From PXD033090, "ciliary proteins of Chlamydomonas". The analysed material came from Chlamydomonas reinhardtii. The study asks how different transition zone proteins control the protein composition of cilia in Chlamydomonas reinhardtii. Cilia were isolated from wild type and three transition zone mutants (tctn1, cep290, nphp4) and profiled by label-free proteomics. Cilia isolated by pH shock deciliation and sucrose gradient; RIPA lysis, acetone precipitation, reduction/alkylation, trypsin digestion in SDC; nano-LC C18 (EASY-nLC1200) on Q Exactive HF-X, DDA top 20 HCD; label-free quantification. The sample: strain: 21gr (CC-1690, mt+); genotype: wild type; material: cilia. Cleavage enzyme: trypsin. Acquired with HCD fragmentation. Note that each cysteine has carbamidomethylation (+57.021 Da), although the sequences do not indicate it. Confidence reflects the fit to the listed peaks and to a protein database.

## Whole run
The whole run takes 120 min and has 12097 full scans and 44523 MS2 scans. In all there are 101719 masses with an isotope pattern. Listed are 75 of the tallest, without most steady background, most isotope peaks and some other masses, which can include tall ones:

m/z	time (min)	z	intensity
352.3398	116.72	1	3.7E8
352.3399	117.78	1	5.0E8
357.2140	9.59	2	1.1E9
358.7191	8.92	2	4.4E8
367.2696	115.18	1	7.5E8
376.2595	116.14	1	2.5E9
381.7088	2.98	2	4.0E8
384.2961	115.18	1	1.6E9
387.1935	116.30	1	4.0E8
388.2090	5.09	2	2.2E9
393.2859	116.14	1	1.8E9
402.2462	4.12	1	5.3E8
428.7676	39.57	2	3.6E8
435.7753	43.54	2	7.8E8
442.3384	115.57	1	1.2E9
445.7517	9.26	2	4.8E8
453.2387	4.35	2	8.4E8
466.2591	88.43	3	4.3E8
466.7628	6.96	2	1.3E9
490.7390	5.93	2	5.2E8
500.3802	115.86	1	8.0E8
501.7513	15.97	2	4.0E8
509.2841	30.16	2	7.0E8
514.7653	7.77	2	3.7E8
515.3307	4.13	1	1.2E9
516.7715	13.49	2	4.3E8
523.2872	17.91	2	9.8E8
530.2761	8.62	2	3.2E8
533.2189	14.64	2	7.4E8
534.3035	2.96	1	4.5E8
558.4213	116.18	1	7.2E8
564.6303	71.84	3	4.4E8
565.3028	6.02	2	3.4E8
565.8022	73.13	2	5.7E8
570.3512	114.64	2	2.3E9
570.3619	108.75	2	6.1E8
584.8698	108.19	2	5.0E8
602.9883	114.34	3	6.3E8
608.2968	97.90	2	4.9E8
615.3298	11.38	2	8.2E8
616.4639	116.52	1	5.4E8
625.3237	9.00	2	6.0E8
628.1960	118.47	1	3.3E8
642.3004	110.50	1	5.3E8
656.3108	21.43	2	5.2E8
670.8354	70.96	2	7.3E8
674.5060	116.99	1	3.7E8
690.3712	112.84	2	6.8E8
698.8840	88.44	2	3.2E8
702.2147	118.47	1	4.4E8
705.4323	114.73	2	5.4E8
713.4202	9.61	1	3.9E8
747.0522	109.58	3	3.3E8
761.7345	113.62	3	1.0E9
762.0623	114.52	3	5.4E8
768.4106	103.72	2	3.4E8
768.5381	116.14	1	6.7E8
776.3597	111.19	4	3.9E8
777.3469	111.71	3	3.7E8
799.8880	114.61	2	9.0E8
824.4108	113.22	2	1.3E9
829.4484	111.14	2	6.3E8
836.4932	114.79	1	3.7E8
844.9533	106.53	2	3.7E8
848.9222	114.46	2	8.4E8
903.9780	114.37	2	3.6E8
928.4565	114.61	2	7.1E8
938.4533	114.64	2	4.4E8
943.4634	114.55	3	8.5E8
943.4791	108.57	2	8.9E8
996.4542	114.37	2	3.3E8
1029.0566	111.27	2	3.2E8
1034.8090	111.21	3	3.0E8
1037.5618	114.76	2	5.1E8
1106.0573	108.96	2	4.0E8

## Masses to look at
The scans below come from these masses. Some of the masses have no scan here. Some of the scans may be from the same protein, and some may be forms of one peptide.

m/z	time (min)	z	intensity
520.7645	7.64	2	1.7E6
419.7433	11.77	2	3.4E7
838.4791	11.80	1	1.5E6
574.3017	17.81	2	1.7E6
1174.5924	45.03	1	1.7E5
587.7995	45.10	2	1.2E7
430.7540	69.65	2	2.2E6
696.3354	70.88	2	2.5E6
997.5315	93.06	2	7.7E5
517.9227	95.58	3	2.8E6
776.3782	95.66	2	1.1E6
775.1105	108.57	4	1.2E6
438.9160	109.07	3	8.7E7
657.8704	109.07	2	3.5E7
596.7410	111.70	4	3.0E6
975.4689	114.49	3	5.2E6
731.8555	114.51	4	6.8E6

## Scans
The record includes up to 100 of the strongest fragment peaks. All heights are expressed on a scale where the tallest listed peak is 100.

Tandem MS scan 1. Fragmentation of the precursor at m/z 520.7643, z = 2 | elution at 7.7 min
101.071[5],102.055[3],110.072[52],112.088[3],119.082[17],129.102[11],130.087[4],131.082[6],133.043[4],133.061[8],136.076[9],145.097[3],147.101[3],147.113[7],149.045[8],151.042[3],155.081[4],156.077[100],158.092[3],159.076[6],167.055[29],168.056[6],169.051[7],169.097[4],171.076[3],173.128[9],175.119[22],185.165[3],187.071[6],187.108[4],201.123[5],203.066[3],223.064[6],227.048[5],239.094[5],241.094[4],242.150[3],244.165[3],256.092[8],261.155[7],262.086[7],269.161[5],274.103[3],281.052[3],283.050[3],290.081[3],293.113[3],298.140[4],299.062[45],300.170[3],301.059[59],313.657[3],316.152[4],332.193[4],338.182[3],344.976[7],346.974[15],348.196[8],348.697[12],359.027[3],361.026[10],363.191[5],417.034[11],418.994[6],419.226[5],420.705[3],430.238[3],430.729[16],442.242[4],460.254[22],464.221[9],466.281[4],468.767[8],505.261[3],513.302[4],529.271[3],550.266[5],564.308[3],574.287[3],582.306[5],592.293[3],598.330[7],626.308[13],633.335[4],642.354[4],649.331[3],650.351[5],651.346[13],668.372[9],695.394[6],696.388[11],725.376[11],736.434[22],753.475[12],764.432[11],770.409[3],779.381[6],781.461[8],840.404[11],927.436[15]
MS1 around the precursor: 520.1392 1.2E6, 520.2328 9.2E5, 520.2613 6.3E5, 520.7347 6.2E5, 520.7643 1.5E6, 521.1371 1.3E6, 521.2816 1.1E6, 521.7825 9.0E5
Rank 1: LSDVCYKR
Match probability: 90%
From: Uncharacterized protein (CHLRE_02g142126v5, A8JDK1)
Identified fragments:
ion	m/z
y1	175.119
y3	466.281
y4	626.308
y4^2	313.657
y5	725.376
y5^2	363.191
y6	840.404
y6^2	420.705
y7	927.436
y7^2	464.221
b2	201.123
b3	316.152
y1-NH3	158.092
b3-H2O	298.140
a2	173.128
Imm-R-NH3	112.088
Imm-C(cam)	133.043
Imm-Y	136.076
Apparently also in the isolation window: TCEVMSAGGK, charge 2, m/z 520.23; its peaks: y1 147.113, y3 261.155, b2 262.086, y4 332.193, y5 419.226, y6 550.266, y7 649.331

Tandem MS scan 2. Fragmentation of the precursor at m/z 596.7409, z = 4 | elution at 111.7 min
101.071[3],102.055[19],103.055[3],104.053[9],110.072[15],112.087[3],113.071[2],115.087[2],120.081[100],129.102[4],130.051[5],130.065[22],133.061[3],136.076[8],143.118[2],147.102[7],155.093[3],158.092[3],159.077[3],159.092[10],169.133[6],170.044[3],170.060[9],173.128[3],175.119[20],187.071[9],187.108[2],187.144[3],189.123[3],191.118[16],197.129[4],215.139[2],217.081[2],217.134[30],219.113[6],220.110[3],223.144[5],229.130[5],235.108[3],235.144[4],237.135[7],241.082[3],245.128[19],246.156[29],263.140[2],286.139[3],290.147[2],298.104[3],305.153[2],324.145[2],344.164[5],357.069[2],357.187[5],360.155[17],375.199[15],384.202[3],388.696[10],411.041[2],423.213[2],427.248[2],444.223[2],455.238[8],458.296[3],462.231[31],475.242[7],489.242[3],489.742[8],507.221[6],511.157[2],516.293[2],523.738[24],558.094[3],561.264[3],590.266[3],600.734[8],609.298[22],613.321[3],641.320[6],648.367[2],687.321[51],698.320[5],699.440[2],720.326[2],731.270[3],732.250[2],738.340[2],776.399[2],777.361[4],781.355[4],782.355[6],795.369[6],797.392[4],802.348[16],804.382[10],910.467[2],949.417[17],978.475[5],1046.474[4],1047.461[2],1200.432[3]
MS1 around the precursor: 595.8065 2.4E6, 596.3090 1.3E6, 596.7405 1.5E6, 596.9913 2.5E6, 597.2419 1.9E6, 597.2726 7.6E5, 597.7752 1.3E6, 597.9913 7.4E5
Rank 1: no reliable match
Part of the spectrum fits: FPFDPDNWR, charge 2, m/z 597.27; its peaks: y1 175.119, b2 245.128, y3 475.242, b4 507.221, y4 590.266, y5 687.321, y6 802.348, y7 949.417, y8 1046.474

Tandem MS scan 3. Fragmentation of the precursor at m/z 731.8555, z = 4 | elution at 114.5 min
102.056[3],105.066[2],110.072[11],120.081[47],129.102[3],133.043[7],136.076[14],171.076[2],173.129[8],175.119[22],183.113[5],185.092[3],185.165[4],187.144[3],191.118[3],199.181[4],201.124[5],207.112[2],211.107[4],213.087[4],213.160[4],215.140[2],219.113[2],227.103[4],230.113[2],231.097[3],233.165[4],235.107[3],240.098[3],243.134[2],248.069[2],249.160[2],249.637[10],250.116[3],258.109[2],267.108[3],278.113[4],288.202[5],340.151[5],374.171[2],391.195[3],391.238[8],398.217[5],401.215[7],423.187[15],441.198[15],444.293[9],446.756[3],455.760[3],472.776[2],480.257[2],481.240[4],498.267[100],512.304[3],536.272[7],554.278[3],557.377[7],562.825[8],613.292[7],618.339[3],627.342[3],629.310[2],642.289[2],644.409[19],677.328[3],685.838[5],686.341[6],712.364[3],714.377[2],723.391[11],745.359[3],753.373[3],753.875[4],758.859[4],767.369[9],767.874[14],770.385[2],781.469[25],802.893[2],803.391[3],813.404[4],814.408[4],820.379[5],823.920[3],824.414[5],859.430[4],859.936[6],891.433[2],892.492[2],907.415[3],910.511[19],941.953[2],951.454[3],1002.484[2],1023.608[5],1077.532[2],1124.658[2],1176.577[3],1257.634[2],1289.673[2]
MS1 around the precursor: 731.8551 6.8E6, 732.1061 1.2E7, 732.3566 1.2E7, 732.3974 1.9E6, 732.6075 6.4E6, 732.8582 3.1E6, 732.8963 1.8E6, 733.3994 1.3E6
Rank 1: FLHEDKPEFINYIAFSCTVDPPER
Match probability: 99%
From: Uncharacterized protein (CHLRE_02g142126v5, A8JDK1)
Identified fragments:
ion	m/z
y1	175.119
y3	401.215
y4	498.267
y4^2	249.637
y5	613.292
y6	712.364
y7	813.404
y15^2	891.433
b3	398.217
b5	642.289
b6	770.385
b11^2	685.838
b12^2	767.369
b13^2	823.920
b14^2	859.430
y4-H2O	480.257
y4-NH3	481.240
b11-NH3^2	677.328
b12-NH3^2	758.859
a2	233.165
internal-TV-CO	173.129
internal-TV-H2O	183.113
internal-DP-CO	185.092
internal-AF-CO	191.118
internal-TV	201.124
internal-FS-CO	207.112
internal-DP	213.087
internal-AF	219.113
internal-PE	227.103
internal-FS	235.107
internal-SC	248.069
internal-HE	267.108
internal-NY	278.113
internal-PEF	374.171
internal-INY	391.195
Imm-E	102.056
Imm-H	110.072
Imm-F	120.081
Imm-C(cam)	133.043
Imm-Y	136.076
b11^2 isotope	686.341
b12^2 isotope	767.874
y7 isotope	814.408
b13^2 isotope	824.414
b14^2 isotope	859.936

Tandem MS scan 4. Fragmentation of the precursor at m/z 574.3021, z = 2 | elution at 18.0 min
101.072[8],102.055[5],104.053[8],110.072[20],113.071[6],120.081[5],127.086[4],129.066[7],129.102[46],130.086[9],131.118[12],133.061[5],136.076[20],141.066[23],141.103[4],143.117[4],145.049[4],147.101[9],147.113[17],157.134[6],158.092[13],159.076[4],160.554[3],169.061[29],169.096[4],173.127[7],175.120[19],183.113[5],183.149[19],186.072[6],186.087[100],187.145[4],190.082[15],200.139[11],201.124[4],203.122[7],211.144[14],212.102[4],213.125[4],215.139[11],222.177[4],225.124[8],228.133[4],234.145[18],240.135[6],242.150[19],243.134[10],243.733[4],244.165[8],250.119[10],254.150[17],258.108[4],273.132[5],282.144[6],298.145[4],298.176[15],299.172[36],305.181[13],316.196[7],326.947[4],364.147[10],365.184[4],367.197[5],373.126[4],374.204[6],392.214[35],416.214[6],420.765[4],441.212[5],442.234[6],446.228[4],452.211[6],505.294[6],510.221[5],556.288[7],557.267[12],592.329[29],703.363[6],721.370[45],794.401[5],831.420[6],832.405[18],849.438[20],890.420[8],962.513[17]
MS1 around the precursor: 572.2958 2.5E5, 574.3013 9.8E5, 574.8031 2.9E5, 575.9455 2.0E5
Rank 1: ANLQESISASK
Match probability: 99%
From: Translin-associated factor X-interacting protein 1 N-terminal domain-containing protein (CHLRE_10g441900v5, A0A2K3DAK4)
Identified fragments:
ion	m/z
y1	147.113
y2	234.145
y3	305.181
y4	392.214
y5	505.294
y6	592.329
y7	721.370
y8	849.438
y9	962.513
b2	186.087
b3	299.172
y1-H2O	129.102
y1-NH3	130.086
y4-H2O	374.204
y7-H2O	703.363
y8-H2O	831.420
y8-NH3	832.405
y8-H2O^2	416.214
b2-NH3	169.061
b3-NH3	282.144
a2	158.092
internal-SA-H2O	141.066
internal-SA	159.076
internal-SI-CO	173.127
internal-SI-H2O	183.113
internal-NL-CO	200.139
internal-SI	201.124
internal-NL	228.133
internal-LQ	242.150
internal-QE	258.108
Imm-Q	101.072
Imm-E	102.055

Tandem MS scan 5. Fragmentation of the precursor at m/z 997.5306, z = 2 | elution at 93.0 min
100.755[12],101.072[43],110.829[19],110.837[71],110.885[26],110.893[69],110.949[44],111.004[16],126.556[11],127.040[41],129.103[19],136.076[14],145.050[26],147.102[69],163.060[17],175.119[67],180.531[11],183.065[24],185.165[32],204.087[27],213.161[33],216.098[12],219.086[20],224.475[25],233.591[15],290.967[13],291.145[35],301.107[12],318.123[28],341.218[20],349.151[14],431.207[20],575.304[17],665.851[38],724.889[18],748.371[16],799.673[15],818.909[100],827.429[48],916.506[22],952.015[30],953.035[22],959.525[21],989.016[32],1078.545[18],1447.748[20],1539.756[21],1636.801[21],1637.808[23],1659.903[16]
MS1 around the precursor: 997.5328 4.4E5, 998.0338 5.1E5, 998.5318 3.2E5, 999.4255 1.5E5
Rank 1: VLQPPEREEAVQAVICR
Match probability: 99%
From: Uncharacterized protein (CHLRE_02g142126v5, A8JDK1)
Identified fragments:
ion	m/z
y1	175.119
y8	916.506
y11^2	665.851
y14^2	827.429
b2	213.161
b3	341.218
b9	1078.545
b10^2	575.304
b13	1447.748
b15	1659.903
y2-NH3	318.123
y3-NH3	431.207
y13-NH3	1539.756
y14-NH3	1636.801
y14-NH3^2	818.909
a2	185.165
precursor-NH3^2	989.016
Imm-Q	101.072
y14-NH3 isotope	1637.808

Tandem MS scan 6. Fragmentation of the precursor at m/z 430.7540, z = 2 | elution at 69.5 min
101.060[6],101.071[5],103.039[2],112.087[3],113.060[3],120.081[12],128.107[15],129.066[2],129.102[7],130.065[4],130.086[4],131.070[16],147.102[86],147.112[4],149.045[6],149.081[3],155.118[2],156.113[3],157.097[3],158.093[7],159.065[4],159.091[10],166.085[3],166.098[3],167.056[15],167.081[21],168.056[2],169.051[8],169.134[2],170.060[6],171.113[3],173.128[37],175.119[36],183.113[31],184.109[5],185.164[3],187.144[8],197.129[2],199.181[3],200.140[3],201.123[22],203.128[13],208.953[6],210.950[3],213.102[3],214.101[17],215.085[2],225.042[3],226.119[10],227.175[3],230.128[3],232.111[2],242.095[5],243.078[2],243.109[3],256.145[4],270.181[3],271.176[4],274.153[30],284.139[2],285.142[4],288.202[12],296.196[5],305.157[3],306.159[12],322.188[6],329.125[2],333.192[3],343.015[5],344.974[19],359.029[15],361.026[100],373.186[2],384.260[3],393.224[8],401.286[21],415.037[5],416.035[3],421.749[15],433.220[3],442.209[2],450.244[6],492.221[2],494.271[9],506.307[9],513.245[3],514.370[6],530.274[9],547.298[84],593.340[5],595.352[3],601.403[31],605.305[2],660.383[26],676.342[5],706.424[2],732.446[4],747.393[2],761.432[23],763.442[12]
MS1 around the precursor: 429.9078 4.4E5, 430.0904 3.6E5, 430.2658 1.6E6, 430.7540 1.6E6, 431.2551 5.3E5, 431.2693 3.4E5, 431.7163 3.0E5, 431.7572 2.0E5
Rank 1: VTLPQFR
Match probability: 99%
From: Uncharacterized protein (CHLRE_02g142126v5, A8JDK1)
Identified fragments:
ion	m/z
y1	175.119
y2	322.188
y3	450.244
y4	547.298
y4^2	274.153
y5	660.383
y6	761.432
b2	201.123
y1-NH3	158.093
y2-NH3	305.157
y3-NH3	433.220
y4-NH3	530.274
b2-H2O	183.113
b3-H2O	296.196
a2	173.128
precursor-H2O^2	421.749
internal-PQF	373.186
Imm-Q	101.071
Imm-R-NH3	112.087
Imm-F	120.081

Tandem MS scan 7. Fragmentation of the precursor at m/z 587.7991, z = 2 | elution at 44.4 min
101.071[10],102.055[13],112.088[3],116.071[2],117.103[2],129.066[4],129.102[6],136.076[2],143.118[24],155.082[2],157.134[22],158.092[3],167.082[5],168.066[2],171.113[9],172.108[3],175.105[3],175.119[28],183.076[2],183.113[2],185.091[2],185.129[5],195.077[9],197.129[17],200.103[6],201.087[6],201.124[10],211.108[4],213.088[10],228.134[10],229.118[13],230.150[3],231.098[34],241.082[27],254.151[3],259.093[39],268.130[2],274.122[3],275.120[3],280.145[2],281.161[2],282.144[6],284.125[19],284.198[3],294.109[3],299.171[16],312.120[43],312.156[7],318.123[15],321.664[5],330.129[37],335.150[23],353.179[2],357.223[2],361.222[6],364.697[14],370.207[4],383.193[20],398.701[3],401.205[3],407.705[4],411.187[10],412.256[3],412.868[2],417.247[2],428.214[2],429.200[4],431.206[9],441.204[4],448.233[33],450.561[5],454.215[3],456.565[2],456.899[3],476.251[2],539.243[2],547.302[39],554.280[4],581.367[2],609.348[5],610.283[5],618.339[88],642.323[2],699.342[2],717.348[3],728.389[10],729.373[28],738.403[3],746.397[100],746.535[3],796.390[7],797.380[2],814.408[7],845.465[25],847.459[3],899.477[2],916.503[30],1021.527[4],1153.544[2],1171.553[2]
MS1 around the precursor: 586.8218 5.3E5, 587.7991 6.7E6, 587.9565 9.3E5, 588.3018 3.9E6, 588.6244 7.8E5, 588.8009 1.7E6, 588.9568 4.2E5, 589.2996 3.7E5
Rank 1: EEAVQAVICR
Match probability: 99%
From: Uncharacterized protein (CHLRE_02g142126v5, A8JDK1)
Identified fragments:
ion	m/z
y1	175.119
y2	335.150
y3	448.233
y4	547.302
y5	618.339
y6	746.397
y7	845.465
y8	916.503
b2	259.093
b3	330.129
b4	429.200
y1-NH3	158.092
y2-NH3	318.123
y3-NH3	431.206
y6-NH3	729.373
y8-NH3	899.477
b2-H2O	241.082
b3-H2O	312.120
b4-H2O	411.187
b5-H2O	539.243
b6-H2O	610.283
a1	102.055
a2	231.098
a4	401.205
internal-AV-CO	143.118
internal-AV	171.113
internal-QA-CO	172.108
internal-EA-H2O	183.076
internal-QA	200.103
internal-EA	201.087
internal-VQ	228.134
internal-IC	274.122
internal-AVI	284.198
internal-AVQ	299.171
internal-AVQA	370.207
internal-QAVI	412.256
internal-EAVQ	428.214
Imm-Q	101.071
Imm-R-NH3	112.088

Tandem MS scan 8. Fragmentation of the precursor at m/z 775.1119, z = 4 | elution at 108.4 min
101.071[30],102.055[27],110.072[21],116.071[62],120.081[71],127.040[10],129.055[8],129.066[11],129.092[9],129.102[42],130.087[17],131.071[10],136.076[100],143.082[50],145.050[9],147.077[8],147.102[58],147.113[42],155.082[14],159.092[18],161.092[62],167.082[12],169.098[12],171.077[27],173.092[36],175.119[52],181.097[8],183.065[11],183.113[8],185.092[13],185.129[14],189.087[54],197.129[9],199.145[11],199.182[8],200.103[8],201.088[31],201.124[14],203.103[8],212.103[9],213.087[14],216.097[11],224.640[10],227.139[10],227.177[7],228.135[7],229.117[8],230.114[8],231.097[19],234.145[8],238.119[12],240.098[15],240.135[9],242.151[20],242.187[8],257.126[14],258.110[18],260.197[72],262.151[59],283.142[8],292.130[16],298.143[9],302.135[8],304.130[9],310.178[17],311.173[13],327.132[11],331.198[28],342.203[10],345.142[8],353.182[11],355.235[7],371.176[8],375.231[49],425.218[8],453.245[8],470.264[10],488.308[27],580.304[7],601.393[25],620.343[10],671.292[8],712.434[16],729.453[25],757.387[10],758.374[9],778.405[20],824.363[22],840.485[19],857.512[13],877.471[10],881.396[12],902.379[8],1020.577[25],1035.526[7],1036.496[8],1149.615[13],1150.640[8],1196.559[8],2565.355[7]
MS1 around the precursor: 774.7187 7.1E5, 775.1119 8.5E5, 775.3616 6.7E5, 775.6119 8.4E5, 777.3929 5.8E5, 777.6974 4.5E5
Rank 1: no confident match

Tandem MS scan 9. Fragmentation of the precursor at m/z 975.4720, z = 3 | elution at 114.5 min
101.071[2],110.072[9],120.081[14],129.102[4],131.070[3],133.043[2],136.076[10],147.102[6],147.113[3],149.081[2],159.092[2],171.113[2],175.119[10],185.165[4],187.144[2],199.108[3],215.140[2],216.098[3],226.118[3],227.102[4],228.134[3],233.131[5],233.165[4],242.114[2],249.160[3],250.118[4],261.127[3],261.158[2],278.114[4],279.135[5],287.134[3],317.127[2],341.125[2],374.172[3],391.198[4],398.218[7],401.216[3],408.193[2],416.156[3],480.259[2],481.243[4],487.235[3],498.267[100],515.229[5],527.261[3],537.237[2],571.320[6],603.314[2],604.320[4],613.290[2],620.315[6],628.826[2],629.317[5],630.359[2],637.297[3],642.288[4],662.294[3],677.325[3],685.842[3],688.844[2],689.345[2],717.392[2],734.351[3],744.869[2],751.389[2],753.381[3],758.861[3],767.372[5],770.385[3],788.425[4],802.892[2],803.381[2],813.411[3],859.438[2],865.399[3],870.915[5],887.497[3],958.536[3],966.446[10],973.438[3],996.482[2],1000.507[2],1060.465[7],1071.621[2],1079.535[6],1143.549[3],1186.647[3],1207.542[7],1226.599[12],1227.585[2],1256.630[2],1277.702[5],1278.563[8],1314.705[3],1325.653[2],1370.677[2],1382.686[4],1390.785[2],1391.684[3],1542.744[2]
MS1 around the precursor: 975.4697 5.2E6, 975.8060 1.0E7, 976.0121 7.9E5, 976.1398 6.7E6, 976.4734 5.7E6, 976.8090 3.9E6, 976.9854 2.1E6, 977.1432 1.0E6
Same neutral mass as scan 3, at another charge and at about the same time. Recurring here: that scan's b11^2, b12^2, b14^2, y1, y3, y4, y5 and y7.
Rank 1: FLHEDKPEFINYIAFSCTVDPPER
Match probability: 99%
From: Uncharacterized protein (CHLRE_02g142126v5, A8JDK1)
Identified fragments:
ion	m/z
y1	175.119
y3	401.216
y4	498.267
y5	613.290
y7	813.411
y8	973.438
y9	1060.465
y10	1207.542
y11	1278.563
b2	261.158
b3	398.218
b4	527.261
b5	642.288
b6	770.385
b8	996.482
b9	1143.549
b10	1256.630
b10^2	628.826
b11	1370.677
b11^2	685.842
b12^2	767.372
b14^2	859.438
y2-NH3	287.134
y4-H2O	480.259
y4-NH3	481.243
b10-NH3^2	620.315
b11-NH3^2	677.325
b12-NH3^2	758.861
a2	233.165
internal-PE-CO	199.108
internal-PE	227.102
internal-IN	228.134
internal-NY-CO	250.118
internal-NY	278.114
internal-PEF	374.172
internal-INY	391.198
Imm-H	110.072
Imm-F	120.081
Imm-C(cam)	133.043
Imm-Y	136.076

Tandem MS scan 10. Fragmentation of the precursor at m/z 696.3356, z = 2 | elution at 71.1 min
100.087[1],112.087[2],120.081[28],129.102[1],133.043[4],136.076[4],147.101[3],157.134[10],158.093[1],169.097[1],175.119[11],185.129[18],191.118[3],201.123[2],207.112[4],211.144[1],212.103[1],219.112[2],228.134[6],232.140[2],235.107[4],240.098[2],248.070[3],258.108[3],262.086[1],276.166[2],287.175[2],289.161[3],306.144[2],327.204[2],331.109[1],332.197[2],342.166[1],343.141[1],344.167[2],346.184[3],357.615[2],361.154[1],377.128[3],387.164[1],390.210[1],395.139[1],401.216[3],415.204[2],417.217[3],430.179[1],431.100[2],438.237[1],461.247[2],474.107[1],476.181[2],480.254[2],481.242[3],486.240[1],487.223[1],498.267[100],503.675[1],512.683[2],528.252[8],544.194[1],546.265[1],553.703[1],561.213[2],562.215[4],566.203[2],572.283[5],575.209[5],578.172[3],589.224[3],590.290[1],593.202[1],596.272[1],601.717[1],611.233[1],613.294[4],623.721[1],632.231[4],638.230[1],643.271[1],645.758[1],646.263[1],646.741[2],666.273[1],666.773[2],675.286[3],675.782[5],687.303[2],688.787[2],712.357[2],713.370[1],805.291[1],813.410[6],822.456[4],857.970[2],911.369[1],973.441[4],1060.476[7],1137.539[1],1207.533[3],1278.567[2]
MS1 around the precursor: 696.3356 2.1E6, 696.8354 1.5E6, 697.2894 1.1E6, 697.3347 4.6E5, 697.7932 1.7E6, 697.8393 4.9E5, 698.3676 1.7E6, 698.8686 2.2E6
Against scan 3, the neutral mass is about 1532.74 Da lighter. Recurring here: scan 3's y1, y3, y4, y5, y6 and y7.
Rank 1: IAFSCTVDPPER
Match probability: 99%
From: Uncharacterized protein (CHLRE_02g142126v5, A8JDK1)
Identified fragments:
ion	m/z
y1	175.119
y3	401.216
y4	498.267
y5	613.294
y6	712.357
y7	813.410
y8	973.441
y8^2	487.223
y9	1060.476
y10	1207.533
y11	1278.567
b2	185.129
b3	332.197
y1-NH3	158.093
y4-H2O	480.254
y4-NH3	481.242
y5-NH3	596.272
a2	157.134
internal-AF-CO	191.118
internal-TV	201.123
internal-FS-CO	207.112
internal-AF	219.112
internal-FS	235.107
internal-SC	248.070
internal-CT	262.086
internal-AFS	306.144
internal-CTV-H2O	343.141
internal-CTV	361.154
internal-FSC-H2O	377.128
internal-FSC	395.139
internal-CTVD	476.181
Imm-R-NH3	112.087
Imm-F	120.081
Imm-C(cam)	133.043

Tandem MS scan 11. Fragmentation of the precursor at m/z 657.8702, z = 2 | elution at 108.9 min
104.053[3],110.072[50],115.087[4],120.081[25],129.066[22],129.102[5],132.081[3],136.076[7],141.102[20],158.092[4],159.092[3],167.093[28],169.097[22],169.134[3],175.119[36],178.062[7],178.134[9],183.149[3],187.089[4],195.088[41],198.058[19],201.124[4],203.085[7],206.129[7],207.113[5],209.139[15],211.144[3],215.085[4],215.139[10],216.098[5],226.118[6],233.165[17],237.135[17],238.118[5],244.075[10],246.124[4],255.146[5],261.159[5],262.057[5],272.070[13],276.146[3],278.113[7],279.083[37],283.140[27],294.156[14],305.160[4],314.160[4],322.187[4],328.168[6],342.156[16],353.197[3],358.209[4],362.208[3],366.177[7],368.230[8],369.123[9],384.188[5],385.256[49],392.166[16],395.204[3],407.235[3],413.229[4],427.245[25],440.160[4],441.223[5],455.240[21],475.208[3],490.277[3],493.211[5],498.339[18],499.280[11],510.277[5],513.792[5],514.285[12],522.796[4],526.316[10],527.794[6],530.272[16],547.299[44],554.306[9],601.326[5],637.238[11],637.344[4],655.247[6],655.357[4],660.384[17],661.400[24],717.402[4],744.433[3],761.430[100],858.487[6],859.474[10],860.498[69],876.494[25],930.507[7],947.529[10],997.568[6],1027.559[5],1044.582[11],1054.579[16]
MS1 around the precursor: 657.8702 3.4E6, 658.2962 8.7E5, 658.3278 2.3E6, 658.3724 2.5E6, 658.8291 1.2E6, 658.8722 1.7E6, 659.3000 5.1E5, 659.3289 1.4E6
Compared with scan 6, this peptide measures about 454.23 Da heavier. Shared peaks include that scan's y1, y2, y4, y5 and y6. Moved by the same mass: scan 6's b2 to 655.357 (b6 here).
Rank 1: LFGHVTLPQFR
Match probability: 99%
From: Uncharacterized protein (CHLRE_02g142126v5, A8JDK1)
Identified fragments:
ion	m/z
y1	175.119
y2	322.187
y4	547.299
y5	660.384
y6	761.430
y7	860.498
y8	997.568
y8^2	499.280
y9	1054.579
y9^2	527.794
y10^2	601.326
b2	261.159
b4	455.240
b5	554.306
b6	655.357
y1-NH3	158.092
y2-NH3	305.160
y4-NH3	530.272
y8-H2O^2	490.277
b6-H2O	637.344
a2	233.165
a4	427.245
a5	526.316
internal-GHV	294.156
internal-FGH	342.156
internal-GHVT	395.204
internal-FGHV	441.223
Imm-H	110.072
Imm-F	120.081

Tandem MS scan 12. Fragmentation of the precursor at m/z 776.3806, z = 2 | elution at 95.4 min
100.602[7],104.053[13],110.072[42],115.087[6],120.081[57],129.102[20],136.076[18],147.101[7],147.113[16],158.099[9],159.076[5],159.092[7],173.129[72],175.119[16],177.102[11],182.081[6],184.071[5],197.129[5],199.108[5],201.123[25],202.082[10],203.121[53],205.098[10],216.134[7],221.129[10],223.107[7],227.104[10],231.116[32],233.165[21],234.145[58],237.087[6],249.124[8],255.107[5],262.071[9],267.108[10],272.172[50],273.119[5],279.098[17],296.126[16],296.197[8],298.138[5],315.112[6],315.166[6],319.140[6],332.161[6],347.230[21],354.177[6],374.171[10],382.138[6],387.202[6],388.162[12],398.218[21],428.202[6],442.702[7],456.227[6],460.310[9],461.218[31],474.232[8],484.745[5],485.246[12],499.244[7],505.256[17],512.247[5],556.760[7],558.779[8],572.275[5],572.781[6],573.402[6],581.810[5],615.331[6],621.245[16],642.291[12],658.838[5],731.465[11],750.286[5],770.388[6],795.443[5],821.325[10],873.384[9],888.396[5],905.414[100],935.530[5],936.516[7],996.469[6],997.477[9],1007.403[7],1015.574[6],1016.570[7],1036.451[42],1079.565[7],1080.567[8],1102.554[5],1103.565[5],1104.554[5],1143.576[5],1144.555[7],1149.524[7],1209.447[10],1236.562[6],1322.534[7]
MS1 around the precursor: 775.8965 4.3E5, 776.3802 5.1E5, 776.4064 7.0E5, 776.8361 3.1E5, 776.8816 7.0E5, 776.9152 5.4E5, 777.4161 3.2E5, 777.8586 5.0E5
Compared with scan 3, this peptide measures about 1372.65 Da lighter. The peaks in common include scan 3's b3, b5 and b6.
Rank 1: FLHEDKPEFINY
Match probability: 75%
From: Uncharacterized protein (CHLRE_02g142126v5, A8JDK1), if the peptide is right
Identified fragments:
ion	m/z
y1	182.081
y2	296.126
b3	398.218
b5	642.291
b6	770.388
b8	996.469
b9^2	572.275
y2-NH3	279.098
a2	233.165
Imm-H	110.072
Imm-F	120.081
Imm-Y	136.076
b9^2 isotope	572.781

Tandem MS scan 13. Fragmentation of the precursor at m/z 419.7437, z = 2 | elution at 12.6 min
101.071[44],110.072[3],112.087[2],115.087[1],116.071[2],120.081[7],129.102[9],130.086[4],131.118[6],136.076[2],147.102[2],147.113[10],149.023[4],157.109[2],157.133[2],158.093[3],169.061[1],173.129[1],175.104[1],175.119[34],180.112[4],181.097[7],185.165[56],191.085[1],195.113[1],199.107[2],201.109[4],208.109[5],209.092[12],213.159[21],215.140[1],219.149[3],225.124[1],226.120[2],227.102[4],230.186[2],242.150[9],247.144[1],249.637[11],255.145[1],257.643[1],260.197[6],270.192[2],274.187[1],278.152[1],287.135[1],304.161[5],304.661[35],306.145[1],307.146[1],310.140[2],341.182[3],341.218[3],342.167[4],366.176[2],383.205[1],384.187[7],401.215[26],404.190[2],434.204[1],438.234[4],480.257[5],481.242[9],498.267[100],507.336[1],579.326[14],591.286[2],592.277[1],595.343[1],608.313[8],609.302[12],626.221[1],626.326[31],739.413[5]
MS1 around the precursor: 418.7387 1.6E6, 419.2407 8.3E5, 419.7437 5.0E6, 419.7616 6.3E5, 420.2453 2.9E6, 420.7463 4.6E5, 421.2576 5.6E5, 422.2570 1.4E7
Compared with scan 5, the neutral mass is about 1155.57 Da lighter. Shared peaks include scan 5's b2, b3 and y1. Moved by the same mass, divided by the ion's charge: scan 5's y14^2 to 249.637 (y4^2 here).
Rank 1: VLQPPER
Match probability: 99%
From: Uncharacterized protein (CHLRE_02g142126v5, A8JDK1)
Identified fragments:
ion	m/z
y1	175.119
y2	304.161
y3	401.215
y4	498.267
y4^2	249.637
y5	626.326
y6	739.413
b2	213.159
b3	341.218
y1-H2O	157.109
y1-NH3	158.093
y2-NH3	287.135
y3-H2O	383.205
y3-NH3	384.187
y4-H2O	480.257
y4-NH3	481.242
y5-H2O	608.313
y5-NH3	609.302
y5-H2O^2	304.661
a2	185.165
internal-PP	195.113
internal-PE-CO	199.107
internal-PE-H2O	209.092
internal-QP	226.120
internal-PE	227.102
internal-LQ	242.150
Imm-Q	101.071
Imm-R-NH3	112.087

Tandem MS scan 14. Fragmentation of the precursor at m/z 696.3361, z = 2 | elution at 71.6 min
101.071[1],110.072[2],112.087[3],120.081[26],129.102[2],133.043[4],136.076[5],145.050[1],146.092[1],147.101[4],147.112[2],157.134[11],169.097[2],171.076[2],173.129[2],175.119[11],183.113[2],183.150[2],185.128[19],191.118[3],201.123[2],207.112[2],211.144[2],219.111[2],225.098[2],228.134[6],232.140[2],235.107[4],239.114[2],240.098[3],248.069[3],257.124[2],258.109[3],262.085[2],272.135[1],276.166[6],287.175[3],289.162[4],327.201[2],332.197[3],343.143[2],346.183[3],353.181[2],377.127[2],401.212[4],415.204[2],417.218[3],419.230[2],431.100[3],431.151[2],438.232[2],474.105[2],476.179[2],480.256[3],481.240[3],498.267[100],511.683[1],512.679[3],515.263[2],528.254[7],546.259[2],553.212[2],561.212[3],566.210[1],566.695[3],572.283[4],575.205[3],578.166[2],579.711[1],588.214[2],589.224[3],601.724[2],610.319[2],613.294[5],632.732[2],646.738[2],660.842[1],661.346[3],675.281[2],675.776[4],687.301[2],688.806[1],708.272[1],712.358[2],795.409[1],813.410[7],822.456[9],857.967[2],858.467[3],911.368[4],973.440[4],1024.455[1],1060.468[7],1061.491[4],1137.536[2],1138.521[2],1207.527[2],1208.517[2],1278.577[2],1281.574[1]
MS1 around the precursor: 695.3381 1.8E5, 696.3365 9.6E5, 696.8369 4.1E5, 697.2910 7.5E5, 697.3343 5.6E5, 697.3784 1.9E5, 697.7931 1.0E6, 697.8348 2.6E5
The same precursor as scan 10. Recurring here: that scan's y3, y4, y5, y6, y7, y8, y9 and y11.
Rank 1: IAFSCTVDPPER
Match probability: 99%
From: Uncharacterized protein (CHLRE_02g142126v5, A8JDK1)
Identified fragments:
ion	m/z
y1	175.119
y3	401.212
y4	498.267
y5	613.294
y6	712.358
y7	813.410
y8	973.440
y9	1060.468
y11	1278.577
b2	185.128
b3	332.197
b4	419.230
y4-H2O	480.256
y4-NH3	481.240
a2	157.134
internal-TV-CO	173.129
internal-TV-H2O	183.113
internal-AF-CO	191.118
internal-TV	201.123
internal-FS-CO	207.112
internal-AF	219.111
internal-FS	235.107
internal-SC	248.069
internal-CT	262.085
internal-CTVD	476.179
Imm-R-NH3	112.087
Imm-F	120.081
Imm-C(cam)	133.043

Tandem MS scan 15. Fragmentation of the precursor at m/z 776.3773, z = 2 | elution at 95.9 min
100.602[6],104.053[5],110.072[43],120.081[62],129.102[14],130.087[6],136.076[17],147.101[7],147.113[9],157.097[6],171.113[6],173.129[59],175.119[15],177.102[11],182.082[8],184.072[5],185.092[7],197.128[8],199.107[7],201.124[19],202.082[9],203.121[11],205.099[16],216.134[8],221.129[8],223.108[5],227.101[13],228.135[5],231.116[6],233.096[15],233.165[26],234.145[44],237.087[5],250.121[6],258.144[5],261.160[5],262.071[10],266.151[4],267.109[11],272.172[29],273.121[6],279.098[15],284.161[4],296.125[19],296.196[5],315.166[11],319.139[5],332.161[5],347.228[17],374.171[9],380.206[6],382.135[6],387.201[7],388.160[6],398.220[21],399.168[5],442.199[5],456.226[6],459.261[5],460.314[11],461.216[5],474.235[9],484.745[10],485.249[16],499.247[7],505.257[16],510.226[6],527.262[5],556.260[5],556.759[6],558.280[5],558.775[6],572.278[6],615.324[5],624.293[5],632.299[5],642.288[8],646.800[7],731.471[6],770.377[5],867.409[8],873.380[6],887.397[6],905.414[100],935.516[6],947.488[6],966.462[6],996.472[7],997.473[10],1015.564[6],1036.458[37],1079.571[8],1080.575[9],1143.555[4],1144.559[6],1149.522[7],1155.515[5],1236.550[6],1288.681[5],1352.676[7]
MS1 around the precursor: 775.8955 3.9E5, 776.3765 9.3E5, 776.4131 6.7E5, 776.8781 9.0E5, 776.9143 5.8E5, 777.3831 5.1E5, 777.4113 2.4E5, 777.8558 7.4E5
Compared with scan 3, this peptide measures about 1372.65 Da lighter. The peaks in common include that scan's b3, b5 and b6.
Rank 1: FLHEDKPEFINY
Match probability: 95%
From: Uncharacterized protein (CHLRE_02g142126v5, A8JDK1)
Identified fragments:
ion	m/z
y1	182.082
y2	296.125
b2	261.160
b3	398.220
b4	527.262
b5	642.288
b6	770.377
b8	996.472
b9	1143.555
b9^2	572.278
y2-NH3	279.098
b3-H2O	380.206
b11-H2O	1352.676
a2	233.165
internal-PEF	374.171
internal-HED	382.135
Imm-H	110.072
Imm-F	120.081
Imm-Y	136.076
b9 isotope	1144.559

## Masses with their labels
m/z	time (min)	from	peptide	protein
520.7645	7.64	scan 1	LSDVCYKR	Uncharacterized protein (A8JDK1)
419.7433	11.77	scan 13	VLQPPER	Uncharacterized protein (A8JDK1)
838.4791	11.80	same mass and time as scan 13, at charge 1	VLQPPER	Uncharacterized protein (A8JDK1)
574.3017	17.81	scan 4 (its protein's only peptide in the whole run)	ANLQESISASK	Translin-associated factor X-interacting protein 1 N-terminal domain-containing protein (A0A2K3DAK4) (rests on one peptide)
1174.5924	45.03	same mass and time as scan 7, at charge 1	EEAVQAVICR	Uncharacterized protein (A8JDK1)
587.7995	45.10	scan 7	EEAVQAVICR	Uncharacterized protein (A8JDK1)
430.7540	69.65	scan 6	VTLPQFR	Uncharacterized protein (A8JDK1)
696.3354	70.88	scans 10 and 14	IAFSCTVDPPER	Uncharacterized protein (A8JDK1)
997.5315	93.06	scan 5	VLQPPEREEAVQAVICR	Uncharacterized protein (A8JDK1)
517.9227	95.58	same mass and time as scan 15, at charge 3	FLHEDKPEFINY	Uncharacterized protein (A8JDK1)
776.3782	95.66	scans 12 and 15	FLHEDKPEFINY	Uncharacterized protein (A8JDK1)
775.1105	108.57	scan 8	unassigned	-
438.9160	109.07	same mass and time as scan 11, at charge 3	LFGHVTLPQFR	Uncharacterized protein (A8JDK1)
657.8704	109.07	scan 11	LFGHVTLPQFR	Uncharacterized protein (A8JDK1)
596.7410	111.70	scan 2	unassigned	-
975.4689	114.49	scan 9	FLHEDKPEFINYIAFSCTVDPPER	Uncharacterized protein (A8JDK1)
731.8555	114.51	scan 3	FLHEDKPEFINYIAFSCTVDPPER	Uncharacterized protein (A8JDK1)

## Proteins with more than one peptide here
- Scans 1, 3, 5, 6, 7, 9, 10, 11, 13, 14 and 15: 9 peptides of Uncharacterized protein (CHLRE_02g142126v5, A8JDK1). These scans cover residues 126-150, 170-180 and 203-226 of its 230 residues. Scan 12 may belong here too.